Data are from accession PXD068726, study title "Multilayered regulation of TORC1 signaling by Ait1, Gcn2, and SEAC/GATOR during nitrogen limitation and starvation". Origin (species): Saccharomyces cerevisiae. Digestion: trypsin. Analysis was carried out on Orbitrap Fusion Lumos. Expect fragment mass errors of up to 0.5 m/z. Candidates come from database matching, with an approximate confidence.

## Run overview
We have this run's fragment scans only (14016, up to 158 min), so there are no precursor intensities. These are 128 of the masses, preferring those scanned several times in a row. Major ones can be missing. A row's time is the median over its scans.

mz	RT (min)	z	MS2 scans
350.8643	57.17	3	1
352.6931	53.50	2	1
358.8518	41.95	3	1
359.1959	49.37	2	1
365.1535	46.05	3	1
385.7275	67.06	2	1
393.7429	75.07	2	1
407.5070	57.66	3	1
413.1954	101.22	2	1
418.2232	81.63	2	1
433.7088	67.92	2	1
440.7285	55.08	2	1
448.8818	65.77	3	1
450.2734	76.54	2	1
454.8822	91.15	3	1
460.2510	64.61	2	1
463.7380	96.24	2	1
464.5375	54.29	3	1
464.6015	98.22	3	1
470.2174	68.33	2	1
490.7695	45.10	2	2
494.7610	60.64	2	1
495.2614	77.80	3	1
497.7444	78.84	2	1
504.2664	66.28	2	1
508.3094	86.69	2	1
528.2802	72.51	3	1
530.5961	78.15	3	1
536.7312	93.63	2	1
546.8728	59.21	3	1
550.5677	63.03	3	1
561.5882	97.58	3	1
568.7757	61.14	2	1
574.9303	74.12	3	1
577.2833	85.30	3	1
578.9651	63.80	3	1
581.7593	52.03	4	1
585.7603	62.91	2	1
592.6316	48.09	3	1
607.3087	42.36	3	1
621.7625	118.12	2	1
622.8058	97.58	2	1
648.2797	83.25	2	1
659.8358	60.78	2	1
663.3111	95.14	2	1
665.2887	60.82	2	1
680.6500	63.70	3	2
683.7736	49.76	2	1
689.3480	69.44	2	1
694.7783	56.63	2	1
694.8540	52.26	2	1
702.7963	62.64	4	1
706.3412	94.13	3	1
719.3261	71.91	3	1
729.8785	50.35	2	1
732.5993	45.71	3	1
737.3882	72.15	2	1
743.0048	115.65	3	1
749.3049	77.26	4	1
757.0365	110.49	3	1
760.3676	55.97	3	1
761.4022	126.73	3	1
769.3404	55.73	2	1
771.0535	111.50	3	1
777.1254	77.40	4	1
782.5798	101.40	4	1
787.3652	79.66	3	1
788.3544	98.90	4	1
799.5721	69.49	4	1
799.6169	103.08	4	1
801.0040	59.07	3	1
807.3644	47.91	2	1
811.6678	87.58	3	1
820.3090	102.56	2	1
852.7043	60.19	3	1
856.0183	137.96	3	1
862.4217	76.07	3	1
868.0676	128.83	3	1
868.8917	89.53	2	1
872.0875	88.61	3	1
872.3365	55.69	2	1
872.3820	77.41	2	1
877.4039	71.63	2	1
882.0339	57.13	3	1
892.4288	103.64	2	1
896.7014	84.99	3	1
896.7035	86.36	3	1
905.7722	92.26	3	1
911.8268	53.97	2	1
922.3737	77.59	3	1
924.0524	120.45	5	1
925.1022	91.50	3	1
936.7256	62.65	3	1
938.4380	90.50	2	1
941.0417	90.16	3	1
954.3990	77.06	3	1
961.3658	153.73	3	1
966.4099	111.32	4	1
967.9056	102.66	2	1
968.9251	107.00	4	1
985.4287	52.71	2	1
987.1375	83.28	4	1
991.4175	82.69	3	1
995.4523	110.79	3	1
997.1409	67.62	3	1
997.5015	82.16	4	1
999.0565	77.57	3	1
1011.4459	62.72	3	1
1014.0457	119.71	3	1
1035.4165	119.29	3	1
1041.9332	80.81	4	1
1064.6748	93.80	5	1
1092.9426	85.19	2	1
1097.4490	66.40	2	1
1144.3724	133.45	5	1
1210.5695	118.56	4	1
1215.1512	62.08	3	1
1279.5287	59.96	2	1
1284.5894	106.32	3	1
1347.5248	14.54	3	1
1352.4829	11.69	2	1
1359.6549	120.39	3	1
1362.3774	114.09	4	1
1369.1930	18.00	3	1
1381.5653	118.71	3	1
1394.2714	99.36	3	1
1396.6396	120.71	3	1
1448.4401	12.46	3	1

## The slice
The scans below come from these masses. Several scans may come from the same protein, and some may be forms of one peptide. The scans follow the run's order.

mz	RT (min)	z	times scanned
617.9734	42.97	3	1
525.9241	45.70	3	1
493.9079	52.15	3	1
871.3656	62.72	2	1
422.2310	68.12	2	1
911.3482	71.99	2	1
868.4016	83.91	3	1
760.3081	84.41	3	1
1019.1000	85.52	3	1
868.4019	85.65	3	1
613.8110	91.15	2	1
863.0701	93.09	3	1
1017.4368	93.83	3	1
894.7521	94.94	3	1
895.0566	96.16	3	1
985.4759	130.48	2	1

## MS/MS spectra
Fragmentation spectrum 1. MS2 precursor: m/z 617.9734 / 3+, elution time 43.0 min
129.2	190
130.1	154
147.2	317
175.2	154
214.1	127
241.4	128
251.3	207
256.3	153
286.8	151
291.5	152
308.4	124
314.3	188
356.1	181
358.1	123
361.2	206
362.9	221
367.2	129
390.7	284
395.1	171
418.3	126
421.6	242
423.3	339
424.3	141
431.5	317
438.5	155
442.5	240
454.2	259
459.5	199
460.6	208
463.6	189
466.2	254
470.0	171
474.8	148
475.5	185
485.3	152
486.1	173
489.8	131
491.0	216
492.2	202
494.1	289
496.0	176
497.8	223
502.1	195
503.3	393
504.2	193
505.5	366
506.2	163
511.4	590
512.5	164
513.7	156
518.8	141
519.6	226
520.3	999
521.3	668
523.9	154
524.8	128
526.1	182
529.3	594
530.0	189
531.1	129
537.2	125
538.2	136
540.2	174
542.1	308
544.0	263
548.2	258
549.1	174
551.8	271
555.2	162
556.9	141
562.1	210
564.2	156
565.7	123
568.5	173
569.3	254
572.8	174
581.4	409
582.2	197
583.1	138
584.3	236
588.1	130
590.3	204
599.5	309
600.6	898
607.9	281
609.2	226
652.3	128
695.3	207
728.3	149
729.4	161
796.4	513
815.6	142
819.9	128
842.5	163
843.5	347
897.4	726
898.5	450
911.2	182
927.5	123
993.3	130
Proposed sequence: RGNNSAQNLTTSSSTASR [0.99]
Protein: Activator of SKN7 protein 10 (ASK10, P48361)
Explained peaks:
a1	129.2
y1	175.2
b2	214.1
y5-H2O	503.3
y5	521.3
b5	529.3
y7	695.3
y8	796.4
y16++	819.9
b8	842.5
y9	897.4
y9 13C	898.5

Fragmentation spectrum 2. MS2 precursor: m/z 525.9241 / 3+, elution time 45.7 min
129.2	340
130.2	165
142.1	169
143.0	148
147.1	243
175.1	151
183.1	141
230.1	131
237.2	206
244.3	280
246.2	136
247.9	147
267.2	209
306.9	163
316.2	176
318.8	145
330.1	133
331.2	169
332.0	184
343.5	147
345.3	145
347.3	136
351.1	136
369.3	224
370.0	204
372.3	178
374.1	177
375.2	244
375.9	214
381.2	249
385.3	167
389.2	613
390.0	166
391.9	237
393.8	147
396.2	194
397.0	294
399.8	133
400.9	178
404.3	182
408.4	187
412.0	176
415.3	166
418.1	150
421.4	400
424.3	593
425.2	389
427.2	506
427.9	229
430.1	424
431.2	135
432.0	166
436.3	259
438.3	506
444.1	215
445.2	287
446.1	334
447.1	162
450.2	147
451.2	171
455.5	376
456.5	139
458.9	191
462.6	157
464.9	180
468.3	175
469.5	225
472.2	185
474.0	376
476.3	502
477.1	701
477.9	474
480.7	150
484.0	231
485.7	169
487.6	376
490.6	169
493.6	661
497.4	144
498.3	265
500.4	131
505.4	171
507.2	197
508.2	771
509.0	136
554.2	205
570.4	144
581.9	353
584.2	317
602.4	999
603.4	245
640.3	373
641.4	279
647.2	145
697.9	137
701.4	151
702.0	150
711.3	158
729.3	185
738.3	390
Proposed sequence: RNSY[Phospho]HHVPLTGSK [0.60] or RNS[Phospho]YHHVPLTGSK [0.35]
Protein: GTPase-activating protein GYP5 (GYP5, Q12344)
Explained peaks, assuming the first:
a1 or y1-H2O	129.2
y1	147.1
b6++	438.3
y12+++	474.0
b7++	487.6
y5	505.4
y6	602.4
y6 13C	603.4
y7	701.4
b5	738.3

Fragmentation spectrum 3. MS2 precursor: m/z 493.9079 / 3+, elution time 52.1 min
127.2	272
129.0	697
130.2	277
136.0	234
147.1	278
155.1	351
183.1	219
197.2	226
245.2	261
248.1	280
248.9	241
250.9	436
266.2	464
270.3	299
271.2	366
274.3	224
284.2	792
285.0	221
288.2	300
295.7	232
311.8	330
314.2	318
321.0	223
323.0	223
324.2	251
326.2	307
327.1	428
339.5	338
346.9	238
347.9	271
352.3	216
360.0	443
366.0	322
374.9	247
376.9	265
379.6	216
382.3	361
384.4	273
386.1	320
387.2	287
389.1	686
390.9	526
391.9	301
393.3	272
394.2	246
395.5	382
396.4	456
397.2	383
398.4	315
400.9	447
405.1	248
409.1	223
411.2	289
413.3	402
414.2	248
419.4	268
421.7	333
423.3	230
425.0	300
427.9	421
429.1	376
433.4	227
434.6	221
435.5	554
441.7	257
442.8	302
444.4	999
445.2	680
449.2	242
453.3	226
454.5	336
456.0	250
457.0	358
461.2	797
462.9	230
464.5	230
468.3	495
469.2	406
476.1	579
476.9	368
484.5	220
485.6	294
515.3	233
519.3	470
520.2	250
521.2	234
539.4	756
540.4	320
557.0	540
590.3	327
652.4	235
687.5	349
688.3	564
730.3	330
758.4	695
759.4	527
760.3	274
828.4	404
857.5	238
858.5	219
Proposed sequence: NSRSS[Phospho]SELAAIHK [0.50] or NS[Phospho]RSSSELAAIHK [0.25] or NSRS[Phospho]SSELAAIHK [0.20]
Protein: Protein GDS1 (GDS1, P41913)
Explained peaks, assuming the first:
y1	147.1
y2-H2O	266.2
y2	284.2
y3	397.2
precursor-H3PO4+++	461.2
y4	468.3
y5	539.4
y5 13C	540.4
y6	652.4

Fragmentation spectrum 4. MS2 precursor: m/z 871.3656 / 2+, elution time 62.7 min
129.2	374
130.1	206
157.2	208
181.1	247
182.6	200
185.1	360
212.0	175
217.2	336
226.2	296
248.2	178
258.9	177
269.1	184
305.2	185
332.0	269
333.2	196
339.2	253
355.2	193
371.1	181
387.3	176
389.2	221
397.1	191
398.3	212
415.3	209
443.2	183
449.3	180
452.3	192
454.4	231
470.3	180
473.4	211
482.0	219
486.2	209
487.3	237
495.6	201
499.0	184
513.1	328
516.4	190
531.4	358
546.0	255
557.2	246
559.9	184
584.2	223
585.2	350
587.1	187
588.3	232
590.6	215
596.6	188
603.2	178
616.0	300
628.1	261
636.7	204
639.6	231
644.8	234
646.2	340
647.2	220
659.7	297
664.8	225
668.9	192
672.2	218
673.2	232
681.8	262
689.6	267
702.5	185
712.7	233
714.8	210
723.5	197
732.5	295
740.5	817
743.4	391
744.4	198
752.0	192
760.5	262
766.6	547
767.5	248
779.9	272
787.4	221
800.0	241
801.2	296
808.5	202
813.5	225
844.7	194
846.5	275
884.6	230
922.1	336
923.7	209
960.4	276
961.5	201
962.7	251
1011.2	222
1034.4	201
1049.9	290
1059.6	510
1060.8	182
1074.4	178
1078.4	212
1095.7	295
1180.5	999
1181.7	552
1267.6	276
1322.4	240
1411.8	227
Proposed sequence: NSEGSSPC[Carbamidomethyl]YNDDQIR [0.99]
Protein: Activator of SKN7 protein 10 (ASK10, P48361)
Explained peaks:
y1-H2O	157.2
b2-NH3	185.1
b4-NH3	371.1
y3-H2O	398.3
y4	531.4
y5	646.2
y6-NH3	743.4
y6-NH3 13C	744.4
y6	760.5
y7	923.7
y9	1180.5
y9 13C	1181.7
y10	1267.6
y12	1411.8

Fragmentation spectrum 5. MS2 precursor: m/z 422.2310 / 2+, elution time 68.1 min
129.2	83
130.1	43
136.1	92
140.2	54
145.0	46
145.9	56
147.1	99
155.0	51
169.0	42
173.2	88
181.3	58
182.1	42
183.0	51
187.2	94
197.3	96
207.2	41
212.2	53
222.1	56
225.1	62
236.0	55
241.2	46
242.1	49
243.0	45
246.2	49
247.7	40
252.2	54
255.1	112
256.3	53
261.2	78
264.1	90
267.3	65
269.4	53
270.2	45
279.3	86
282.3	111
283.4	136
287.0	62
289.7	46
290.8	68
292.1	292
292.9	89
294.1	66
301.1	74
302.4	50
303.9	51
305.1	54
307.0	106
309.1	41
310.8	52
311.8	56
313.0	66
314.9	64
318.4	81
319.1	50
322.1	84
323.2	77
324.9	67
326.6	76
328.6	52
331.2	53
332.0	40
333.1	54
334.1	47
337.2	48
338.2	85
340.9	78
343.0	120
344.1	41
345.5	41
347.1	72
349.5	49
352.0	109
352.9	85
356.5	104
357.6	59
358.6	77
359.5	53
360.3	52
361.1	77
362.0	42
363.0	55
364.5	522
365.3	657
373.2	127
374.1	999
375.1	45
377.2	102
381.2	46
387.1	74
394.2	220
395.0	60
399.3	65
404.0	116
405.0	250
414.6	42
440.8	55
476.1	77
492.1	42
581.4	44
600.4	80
Proposed sequence: AFHNNLK [0.35] or other [0.65]
Protein: Mediator of RNA polymerase II transcription subunit 1 (MED1, Q12321), if the peptide is right
Explained peaks:
y1-H2O	129.2
y1	147.1
b3-H2O	338.2
y3	374.1
y3 13C	375.1

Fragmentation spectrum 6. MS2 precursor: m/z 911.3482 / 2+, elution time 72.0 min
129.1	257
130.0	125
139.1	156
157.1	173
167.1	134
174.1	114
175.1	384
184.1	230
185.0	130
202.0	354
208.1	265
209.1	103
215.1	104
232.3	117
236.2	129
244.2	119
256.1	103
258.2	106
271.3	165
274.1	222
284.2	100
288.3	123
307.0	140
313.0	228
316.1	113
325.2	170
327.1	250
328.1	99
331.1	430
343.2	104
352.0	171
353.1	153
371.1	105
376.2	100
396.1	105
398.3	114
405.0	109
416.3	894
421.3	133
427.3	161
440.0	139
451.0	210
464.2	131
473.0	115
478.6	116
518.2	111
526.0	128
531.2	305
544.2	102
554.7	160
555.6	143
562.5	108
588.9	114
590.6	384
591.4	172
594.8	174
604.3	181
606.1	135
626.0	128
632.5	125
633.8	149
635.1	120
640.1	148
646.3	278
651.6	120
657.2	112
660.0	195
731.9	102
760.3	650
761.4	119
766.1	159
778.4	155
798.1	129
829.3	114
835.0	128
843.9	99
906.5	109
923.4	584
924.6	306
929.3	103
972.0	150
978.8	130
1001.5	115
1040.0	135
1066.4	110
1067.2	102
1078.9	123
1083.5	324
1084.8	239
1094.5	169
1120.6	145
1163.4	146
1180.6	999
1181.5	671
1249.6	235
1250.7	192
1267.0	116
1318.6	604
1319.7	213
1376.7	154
Relative to scan 4, this peptide measures about 79.97 Da heavier. Recurring here: scan 4's y4, y5, y6, y7 and y9.
Proposed sequence: NSEGSS[Phospho]PC[Carbamidomethyl]YNDDQIR [0.80] or NSEGS[Phospho]SPC[Carbamidomethyl]YNDDQIR [0.20]
Protein: Activator of SKN7 protein 10 (ASK10, P48361)
Explained peaks, assuming the first:
y1-H2O	157.1
a2	174.1
y1	175.1
b2-H2O	184.1
b2	202.0
y2	288.3
b3-H2O	313.0
b3	331.1
b4-NH3	371.1
y3-H2O	398.3
y3	416.3
y4	531.2
b6-H3PO4	544.2
y9++	590.6
y5	646.3
y6	760.3
y6 13C	761.4
y7	923.4
y7 13C	924.6
y8-NH3	1066.4
y8	1083.5
y9	1180.6
y9 13C	1181.5
y10-H3PO4	1249.6
y10-H3PO4 13C	1250.7

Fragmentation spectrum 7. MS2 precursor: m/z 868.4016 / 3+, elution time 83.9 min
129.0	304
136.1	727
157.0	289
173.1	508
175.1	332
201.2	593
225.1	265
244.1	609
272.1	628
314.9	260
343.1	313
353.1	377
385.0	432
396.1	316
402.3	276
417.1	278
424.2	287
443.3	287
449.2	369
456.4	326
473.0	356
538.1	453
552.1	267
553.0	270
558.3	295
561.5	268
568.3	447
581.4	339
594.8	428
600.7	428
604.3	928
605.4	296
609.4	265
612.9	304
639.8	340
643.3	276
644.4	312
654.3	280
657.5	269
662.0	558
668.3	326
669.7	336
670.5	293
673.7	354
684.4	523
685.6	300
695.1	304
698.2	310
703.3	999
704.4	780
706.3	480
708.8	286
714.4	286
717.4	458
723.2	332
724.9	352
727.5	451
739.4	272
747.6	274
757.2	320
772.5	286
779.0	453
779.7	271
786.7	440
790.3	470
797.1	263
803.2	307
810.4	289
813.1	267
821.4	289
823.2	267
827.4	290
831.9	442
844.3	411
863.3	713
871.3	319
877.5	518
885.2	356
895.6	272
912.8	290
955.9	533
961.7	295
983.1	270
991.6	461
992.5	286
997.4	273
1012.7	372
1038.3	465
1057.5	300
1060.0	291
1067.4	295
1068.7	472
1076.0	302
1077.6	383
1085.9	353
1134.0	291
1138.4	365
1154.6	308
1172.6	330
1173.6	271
Proposed sequence: TVAADQSATAPSS[Phospho]PTM[Oxidation]NSSVTTINR [0.55] or TVAADQSATAPSSPT[Phospho]M[Oxidation]NSSVTTINR [0.20] or TVAADQSATAPS[Phospho]SPTM[Oxidation]NSSVTTINR [0.15]
Protein: Activator of SKN7 protein 10 (ASK10, P48361)
Explained peaks, assuming the first:
y1-H2O	157.0
a2	173.1
y1	175.1
b2	201.2
a3	244.1
b3	272.1
b4	343.1
y3	402.3
a6	558.3
y5	604.3
y5 13C	605.4
b15-H3PO4++	684.4
y6	703.3
y7	790.3
b9-H2O	827.4
y15++	844.3
y8	877.5
y9 or b20-H2O++	991.6
y10	1138.4

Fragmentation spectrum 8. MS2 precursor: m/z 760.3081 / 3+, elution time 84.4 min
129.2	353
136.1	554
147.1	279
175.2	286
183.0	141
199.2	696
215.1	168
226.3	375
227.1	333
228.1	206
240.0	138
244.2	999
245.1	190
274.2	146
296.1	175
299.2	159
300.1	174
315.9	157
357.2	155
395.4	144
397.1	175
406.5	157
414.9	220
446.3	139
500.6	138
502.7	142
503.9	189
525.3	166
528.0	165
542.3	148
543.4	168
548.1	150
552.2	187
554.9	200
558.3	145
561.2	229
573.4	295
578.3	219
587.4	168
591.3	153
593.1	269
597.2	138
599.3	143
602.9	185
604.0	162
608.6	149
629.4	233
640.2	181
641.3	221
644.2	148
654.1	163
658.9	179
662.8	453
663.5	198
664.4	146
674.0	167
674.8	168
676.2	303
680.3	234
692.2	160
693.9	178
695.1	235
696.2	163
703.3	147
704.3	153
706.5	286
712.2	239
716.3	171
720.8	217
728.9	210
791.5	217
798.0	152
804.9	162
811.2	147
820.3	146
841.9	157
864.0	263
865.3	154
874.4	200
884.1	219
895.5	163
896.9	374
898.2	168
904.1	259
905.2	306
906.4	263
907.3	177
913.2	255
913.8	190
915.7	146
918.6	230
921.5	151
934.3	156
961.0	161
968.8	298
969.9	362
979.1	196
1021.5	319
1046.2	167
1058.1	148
Proposed sequence: ILENIS[Phospho]DDDYDDDDDGNKK [0.70] or ILENISDDDY[Phospho]DDDDDGNKK [0.30]
Protein: Bud site selection protein 27 (BUD27, P43573)
Explained peaks, assuming the first:
y1-H2O	129.2
Imm-Y	136.1
y1	147.1
a2	199.2
y4	446.3
y5	561.2
y10++	593.1
y6	676.2
y7	791.5
b7	865.3
b16-H3PO4++	896.9
y15++	905.2
y9	1021.5

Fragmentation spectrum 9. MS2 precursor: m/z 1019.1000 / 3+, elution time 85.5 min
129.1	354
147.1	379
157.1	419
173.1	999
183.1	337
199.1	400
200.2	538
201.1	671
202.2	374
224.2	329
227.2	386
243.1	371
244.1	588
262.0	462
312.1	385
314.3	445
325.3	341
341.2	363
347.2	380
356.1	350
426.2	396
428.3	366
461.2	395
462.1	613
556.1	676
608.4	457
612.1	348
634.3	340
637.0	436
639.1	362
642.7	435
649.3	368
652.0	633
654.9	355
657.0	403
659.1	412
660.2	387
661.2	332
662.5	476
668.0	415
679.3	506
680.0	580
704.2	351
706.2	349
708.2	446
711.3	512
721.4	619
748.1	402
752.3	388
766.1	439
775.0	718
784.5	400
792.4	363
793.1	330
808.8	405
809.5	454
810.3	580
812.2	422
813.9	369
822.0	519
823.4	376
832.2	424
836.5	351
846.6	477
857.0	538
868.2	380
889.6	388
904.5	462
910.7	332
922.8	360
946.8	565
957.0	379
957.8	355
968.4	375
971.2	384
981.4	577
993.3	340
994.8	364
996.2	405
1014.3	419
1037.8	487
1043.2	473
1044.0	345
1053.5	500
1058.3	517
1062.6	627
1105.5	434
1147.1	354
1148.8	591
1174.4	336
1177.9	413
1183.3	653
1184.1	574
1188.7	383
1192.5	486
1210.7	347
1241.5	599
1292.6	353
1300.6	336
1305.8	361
Proposed sequence: SLSSAQSSSSGPSSSS[Phospho]EEDDSRDIESLDK via the M+1 peak [0.30] or SLSSAQSSSSGPSSS[Phospho]SEEDDSRDIESLDK via the M+1 peak [0.15] or SLSSAQSSSSGPSS[Phospho]SSEEDDSRDIESLDK via the M+1 peak [0.10] or SLSSAQSSSSGPS[Phospho]SSSEEDDSRDIESLDK via the M+1 peak [0.10] or other [0.35]
Protein: 3-hydroxy-3-methylglutaryl-coenzyme A reductase 1 (HMG1, P12683), if the peptide is right
Explained peaks, assuming the first:
y1	147.1
a2	173.1
b2	201.1
y2	262.0
y4	462.1
y9	1062.6
y11	1292.6

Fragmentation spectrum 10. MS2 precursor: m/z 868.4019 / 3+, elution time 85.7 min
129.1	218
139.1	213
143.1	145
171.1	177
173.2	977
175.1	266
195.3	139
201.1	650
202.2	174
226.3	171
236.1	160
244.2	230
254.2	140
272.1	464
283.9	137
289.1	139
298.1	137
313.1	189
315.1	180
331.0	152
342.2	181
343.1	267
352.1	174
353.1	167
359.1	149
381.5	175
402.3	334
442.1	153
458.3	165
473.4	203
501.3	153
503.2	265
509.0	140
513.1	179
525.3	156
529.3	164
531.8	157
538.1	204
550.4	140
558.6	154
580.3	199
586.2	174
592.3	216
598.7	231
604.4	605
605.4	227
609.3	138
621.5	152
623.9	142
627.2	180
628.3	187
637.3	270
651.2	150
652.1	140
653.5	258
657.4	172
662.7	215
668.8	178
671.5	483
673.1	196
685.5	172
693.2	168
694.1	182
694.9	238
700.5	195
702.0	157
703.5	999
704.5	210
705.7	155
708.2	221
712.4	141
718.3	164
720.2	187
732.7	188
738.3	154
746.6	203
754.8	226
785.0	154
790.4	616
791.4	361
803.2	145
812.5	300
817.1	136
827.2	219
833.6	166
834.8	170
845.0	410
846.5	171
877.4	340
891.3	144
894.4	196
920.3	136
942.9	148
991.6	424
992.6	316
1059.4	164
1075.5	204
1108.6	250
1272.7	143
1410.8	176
Proposed sequence: TVAADQSATAPS[Phospho]SPTM[Oxidation]NSSVTTINR [0.45] or TVAADQSATAPSS[Phospho]PTM[Oxidation]NSSVTTINR [0.25] or TVAADQSAT[Phospho]APSSPTM[Oxidation]NSSVTTINR [0.15] or TVAADQS[Phospho]ATAPSSPTM[Oxidation]NSSVTTINR [0.10]
Protein: Activator of SKN7 protein 10 (ASK10, P48361)
Explained peaks, assuming the first:
a2	173.2
y1	175.1
b2	201.1
a3	244.2
b3-H2O	254.2
b3	272.1
y2	289.1
b4	343.1
y3	402.3
b5	458.3
y4	503.2
b6 or y5-H2O	586.2
y5	604.4
y5 13C	605.4
y12++	668.8
y6	703.5
y6 13C	704.5
y13++	712.4
y7	790.4
y7 13C	791.4
y8	877.4
y9	991.6
y9 13C	992.6

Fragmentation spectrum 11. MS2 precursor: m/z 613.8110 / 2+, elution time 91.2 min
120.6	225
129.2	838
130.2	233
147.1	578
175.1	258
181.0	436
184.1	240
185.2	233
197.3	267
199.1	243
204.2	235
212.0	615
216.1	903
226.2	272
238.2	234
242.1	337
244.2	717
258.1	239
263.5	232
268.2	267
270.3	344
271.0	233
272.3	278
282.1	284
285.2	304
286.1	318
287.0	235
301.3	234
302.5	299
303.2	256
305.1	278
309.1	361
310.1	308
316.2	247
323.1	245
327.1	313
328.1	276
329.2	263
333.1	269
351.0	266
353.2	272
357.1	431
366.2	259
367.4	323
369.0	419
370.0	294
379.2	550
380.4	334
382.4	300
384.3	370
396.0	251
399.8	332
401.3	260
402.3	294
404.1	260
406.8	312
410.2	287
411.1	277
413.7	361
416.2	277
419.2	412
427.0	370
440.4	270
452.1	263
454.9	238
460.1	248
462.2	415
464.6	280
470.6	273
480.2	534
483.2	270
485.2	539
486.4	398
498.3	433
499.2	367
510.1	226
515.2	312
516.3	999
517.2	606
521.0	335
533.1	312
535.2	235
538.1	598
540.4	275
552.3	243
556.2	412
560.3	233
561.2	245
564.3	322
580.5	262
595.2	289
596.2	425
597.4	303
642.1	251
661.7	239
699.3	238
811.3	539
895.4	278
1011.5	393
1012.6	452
Proposed sequence: SQSLSVLST[Phospho]PK [0.70] or SQSLSVLS[Phospho]TPK [0.20] or SQSLS[Phospho]VLSTPK [0.10]
Protein: Protein GDS1 (GDS1, P41913)
Explained peaks, assuming the first:
y1	147.1
b2-NH3	199.1
b2	216.1
y2-H2O	226.2
y2	244.2
b3-NH3	286.1
b4	416.2
y7	811.3
y9	1011.5

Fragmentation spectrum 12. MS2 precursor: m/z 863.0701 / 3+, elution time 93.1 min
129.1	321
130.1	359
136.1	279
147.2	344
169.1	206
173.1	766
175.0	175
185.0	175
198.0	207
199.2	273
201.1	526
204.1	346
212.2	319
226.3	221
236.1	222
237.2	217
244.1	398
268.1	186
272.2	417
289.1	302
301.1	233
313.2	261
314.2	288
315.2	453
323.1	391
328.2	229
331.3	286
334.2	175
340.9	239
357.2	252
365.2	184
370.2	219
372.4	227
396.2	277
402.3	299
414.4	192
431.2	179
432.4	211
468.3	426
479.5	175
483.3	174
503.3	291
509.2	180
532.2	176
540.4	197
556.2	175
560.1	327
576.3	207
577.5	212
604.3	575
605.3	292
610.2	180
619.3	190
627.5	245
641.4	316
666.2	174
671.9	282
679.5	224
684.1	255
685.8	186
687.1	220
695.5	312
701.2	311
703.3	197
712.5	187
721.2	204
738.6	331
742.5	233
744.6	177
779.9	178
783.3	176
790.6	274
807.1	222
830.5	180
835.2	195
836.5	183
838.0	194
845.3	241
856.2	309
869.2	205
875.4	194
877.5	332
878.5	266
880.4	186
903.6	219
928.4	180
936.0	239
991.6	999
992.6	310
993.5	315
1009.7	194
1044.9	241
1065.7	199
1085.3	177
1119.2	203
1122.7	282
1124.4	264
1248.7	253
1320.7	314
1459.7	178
Proposed sequence: TVAADQSATAPSS[Phospho]PTMNSSVTTINR [0.80] or TVAADQSATAPS[Phospho]SPTMNSSVTTINR [0.10] or TVAADQSATAPSSPT[Phospho]MNSSVTTINR [0.05]
Protein: Activator of SKN7 protein 10 (ASK10, P48361)
Explained peaks, assuming the first:
a2	173.1
y1	175.0
b2	201.1
a3	244.1
b3	272.2
y2	289.1
y3	402.3
y4	503.3
y5	604.3
y5 13C	605.3
y13-H3PO4++	695.5
y6	703.3
y13++	744.6
b17-H3PO4++	807.1
precursor-H3PO4+++	830.5
y15++	836.5
b17++	856.2
y8	877.5
y9	991.6
y20++	1065.7
y10	1122.7
y12	1320.7

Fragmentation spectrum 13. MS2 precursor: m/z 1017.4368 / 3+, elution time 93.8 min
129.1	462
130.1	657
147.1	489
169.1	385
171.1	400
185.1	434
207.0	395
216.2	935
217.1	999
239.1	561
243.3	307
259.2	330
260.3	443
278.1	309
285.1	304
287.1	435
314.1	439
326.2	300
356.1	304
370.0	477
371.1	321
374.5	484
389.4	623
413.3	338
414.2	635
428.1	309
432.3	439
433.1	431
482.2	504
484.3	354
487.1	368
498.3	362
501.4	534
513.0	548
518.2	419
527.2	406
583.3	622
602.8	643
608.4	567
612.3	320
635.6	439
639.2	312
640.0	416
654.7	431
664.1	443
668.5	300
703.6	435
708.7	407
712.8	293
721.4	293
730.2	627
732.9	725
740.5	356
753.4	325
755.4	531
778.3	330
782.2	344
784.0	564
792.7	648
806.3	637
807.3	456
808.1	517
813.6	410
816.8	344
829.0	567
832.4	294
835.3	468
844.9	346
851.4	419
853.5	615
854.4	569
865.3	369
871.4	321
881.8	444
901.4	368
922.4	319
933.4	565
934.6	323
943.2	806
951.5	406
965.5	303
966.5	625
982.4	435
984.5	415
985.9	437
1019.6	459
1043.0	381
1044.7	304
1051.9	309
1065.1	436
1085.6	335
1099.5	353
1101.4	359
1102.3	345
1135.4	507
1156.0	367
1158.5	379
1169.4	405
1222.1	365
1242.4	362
Proposed sequence: NTDTIASEVHEGDNHS[Phospho]NNLGSMEEEIK [0.80] or NTDTIAS[Phospho]EVHEGDNHSNNLGSMEEEIK [0.10]
Protein: GTPase-activating protein GYP5 (GYP5, Q12344)
Explained peaks, assuming the first:
y1	147.1
b2	216.2
y2	260.3
y3	389.4
b4	432.3
y4	518.2
y6	778.3
b8	832.4
y7	865.3
y8	922.4
b17++	951.5
b19++	1065.1

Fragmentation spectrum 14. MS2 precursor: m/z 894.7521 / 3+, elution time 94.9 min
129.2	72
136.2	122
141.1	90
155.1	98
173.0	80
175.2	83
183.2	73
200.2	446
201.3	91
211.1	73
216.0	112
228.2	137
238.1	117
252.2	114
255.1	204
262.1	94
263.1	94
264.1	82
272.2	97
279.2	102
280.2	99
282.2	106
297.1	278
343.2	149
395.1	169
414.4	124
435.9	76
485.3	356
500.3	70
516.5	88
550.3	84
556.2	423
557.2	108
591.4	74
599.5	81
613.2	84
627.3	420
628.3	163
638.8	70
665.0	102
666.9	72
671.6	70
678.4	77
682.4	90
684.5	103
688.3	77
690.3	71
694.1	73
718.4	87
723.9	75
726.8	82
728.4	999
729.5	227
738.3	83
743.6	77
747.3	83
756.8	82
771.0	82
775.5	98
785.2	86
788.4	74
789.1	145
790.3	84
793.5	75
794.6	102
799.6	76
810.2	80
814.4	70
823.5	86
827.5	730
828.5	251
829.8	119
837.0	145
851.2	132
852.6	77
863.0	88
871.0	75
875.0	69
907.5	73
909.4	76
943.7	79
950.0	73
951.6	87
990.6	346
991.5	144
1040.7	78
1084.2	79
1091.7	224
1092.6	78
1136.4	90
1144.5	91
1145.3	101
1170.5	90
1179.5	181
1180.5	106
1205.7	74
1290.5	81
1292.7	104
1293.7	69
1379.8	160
Proposed sequence: NIS[Phospho]PDSSLSHNASSNTYVTAAAAAPR [0.75] or NISPDSSLS[Phospho]HNASSNTYVTAAAAAPR [0.15]
Protein: Protein GDS1 (GDS1, P41913)
Explained peaks, assuming the first:
Imm-Y	136.2
y1	175.2
a2	200.2
b2-NH3	211.1
b2	228.2
y2-NH3 or b5-H3PO4++	255.1
y2	272.2
b3-H3PO4	297.1
y3	343.2
b3	395.1
y4 or y9++	414.4
y5	485.3
y6	556.2
y6 13C	557.2
y7	627.3
y7 13C	628.3
b6	694.1
y8	728.4
y8 13C	729.5
b15-H3PO4++	747.3
y9	827.5
y9 13C	828.5
y19++	951.6
y10	990.6
y10 13C	991.5
y11	1091.7
y11 13C	1092.6
y23++	1144.5
b23++	1170.5
y13	1292.7
y13 13C	1293.7
y14	1379.8

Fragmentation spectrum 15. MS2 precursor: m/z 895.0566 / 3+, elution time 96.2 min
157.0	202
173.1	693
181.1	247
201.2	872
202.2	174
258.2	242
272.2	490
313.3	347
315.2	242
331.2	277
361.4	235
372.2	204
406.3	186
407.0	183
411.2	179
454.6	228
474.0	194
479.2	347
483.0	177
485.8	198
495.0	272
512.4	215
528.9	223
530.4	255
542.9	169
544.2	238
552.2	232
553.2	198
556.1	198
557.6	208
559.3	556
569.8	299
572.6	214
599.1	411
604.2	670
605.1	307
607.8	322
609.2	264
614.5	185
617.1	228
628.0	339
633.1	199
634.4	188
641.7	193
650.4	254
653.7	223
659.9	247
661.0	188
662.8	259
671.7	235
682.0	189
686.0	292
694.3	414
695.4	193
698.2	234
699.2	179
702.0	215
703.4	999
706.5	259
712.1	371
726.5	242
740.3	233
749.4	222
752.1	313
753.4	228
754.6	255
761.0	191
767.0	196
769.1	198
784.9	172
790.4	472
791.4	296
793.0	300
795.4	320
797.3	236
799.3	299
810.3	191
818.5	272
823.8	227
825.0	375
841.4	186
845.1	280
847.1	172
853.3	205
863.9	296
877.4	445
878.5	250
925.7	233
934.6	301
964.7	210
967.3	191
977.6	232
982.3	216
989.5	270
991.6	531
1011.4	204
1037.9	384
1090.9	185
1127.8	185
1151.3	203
Proposed sequence: TVAADQS[Phospho]ATAPSS[Phospho]PTM[Oxidation]NSSVTTINR [0.25] or TVAADQSATAPS[Phospho]S[Phospho]PTM[Oxidation]NSSVTTINR [0.20] or TVAADQSAT[Phospho]APSS[Phospho]PTM[Oxidation]NSSVTTINR [0.10] or TVAADQS[Phospho]ATAPS[Phospho]SPTM[Oxidation]NSSVTTINR [0.10] or other [0.35]
Protein: Activator of SKN7 protein 10 (ASK10, P48361), if the peptide is right
Explained peaks, assuming the first:
a2	173.1
b2	201.2
b3	272.2
y5	604.2
y5 13C	605.1
y6	703.4
y13++	752.1
y7	790.4
y7 13C	791.4
y15-H3PO4++ or y14++	795.4
b16++	847.1
y8	877.4
y8 13C	878.5
y9 or b20-H3PO4++	991.6
b21++	1090.9

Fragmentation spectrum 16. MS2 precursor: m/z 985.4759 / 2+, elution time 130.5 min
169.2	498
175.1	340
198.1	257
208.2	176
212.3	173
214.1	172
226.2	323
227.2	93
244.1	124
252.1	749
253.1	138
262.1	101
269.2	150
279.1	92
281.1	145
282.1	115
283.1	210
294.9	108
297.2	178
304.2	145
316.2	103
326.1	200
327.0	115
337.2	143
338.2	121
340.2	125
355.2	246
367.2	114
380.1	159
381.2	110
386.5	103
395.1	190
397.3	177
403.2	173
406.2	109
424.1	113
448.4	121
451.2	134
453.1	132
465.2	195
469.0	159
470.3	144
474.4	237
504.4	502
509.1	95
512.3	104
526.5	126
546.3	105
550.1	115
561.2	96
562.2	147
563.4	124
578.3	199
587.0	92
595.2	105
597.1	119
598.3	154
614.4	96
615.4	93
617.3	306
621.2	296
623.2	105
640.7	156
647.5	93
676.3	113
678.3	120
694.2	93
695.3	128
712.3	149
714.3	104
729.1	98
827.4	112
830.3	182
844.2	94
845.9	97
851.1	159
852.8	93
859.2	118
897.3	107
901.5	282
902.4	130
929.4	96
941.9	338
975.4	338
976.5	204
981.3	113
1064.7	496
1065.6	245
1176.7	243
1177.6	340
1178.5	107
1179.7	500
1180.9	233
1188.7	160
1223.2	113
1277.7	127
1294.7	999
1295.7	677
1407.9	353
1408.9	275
Proposed sequence: VNT[Phospho]PAIDDYGNLITVER [0.99]
Protein: Activator of SKN7 protein 10 (ASK10, P48361)
Explained peaks:
y1	175.1
b2	214.1
b3-H3PO4	297.2
y2	304.2
a3	367.2
b3	395.1
y3	403.2
b4-H2O	474.4
y4	504.4
b5-NH3	546.3
b6-H3PO4	578.3
y5	617.3
b6	676.3
y8	901.5
y8 13C	902.4
y9	1064.7
y9 13C	1065.6
y10	1179.7
y10 13C	1180.9
y11-NH3	1277.7
y11	1294.7
y11 13C	1295.7
y12	1407.9
y12 13C	1408.9

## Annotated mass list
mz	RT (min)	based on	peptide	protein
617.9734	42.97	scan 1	RGNNSAQNLTTSSSTASR	ASK10
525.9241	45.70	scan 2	RNSY[Phospho]HHVPLTGSK (site uncertain)	GYP5
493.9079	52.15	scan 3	NSRSS[Phospho]SELAAIHK (site uncertain)	GDS1
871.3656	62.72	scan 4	NSEGSSPC[Carbamidomethyl]YNDDQIR	ASK10
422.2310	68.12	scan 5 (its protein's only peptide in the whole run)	AFHNNLK (only a guess)	MED1, if the peptide is right (rests on one peptide)
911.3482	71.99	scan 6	NSEGSS[Phospho]PC[Carbamidomethyl]YNDDQIR (site uncertain)	ASK10
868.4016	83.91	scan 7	TVAADQSATAPSS[Phospho]PTM[Oxidation]NSSVTTINR (site uncertain)	ASK10
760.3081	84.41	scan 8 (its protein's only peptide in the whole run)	ILENIS[Phospho]DDDYDDDDDGNKK (site uncertain)	BUD27 (rests on one peptide)
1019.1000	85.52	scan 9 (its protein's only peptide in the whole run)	SLSSAQSSSSGPSSSS[Phospho]EEDDSRDIESLDK via the M+1 peak (only a guess)	HMG1, if the peptide is right (rests on one peptide)
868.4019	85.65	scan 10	TVAADQSATAPS[Phospho]SPTM[Oxidation]NSSVTTINR (site uncertain)	ASK10
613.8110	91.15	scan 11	SQSLSVLST[Phospho]PK (site uncertain)	GDS1
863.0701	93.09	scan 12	TVAADQSATAPSS[Phospho]PTMNSSVTTINR (site uncertain)	ASK10
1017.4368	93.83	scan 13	NTDTIASEVHEGDNHS[Phospho]NNLGSMEEEIK (site uncertain)	GYP5
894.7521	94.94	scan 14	NIS[Phospho]PDSSLSHNASSNTYVTAAAAAPR (site uncertain)	GDS1
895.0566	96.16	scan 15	TVAADQS[Phospho]ATAPSS[Phospho]PTM[Oxidation]NSSVTTINR (only a guess)	ASK10, if the peptide is right
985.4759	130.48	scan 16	VNT[Phospho]PAIDDYGNLITVER	ASK10

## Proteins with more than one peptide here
- Scans 1, 4, 6, 7, 10, 12 and 16: 4 peptides of Activator of SKN7 protein 10 (ASK10, P48361). These scans cover residues 806-822, 943-957, 1009-1033 and 1066-1083 of its 1146 residues. Scan 15 may belong here too.
- Scans 2 and 13: 2 peptides of GTPase-activating protein GYP5 (GYP5, Q12344). These scans cover residues 10-36 and 337-349 of its 894 residues.
- Scans 3, 11 and 14: 3 peptides of Protein GDS1 (GDS1, P41913). These scans cover residues 355-365, 380-405 and 418-430 of its 522 residues.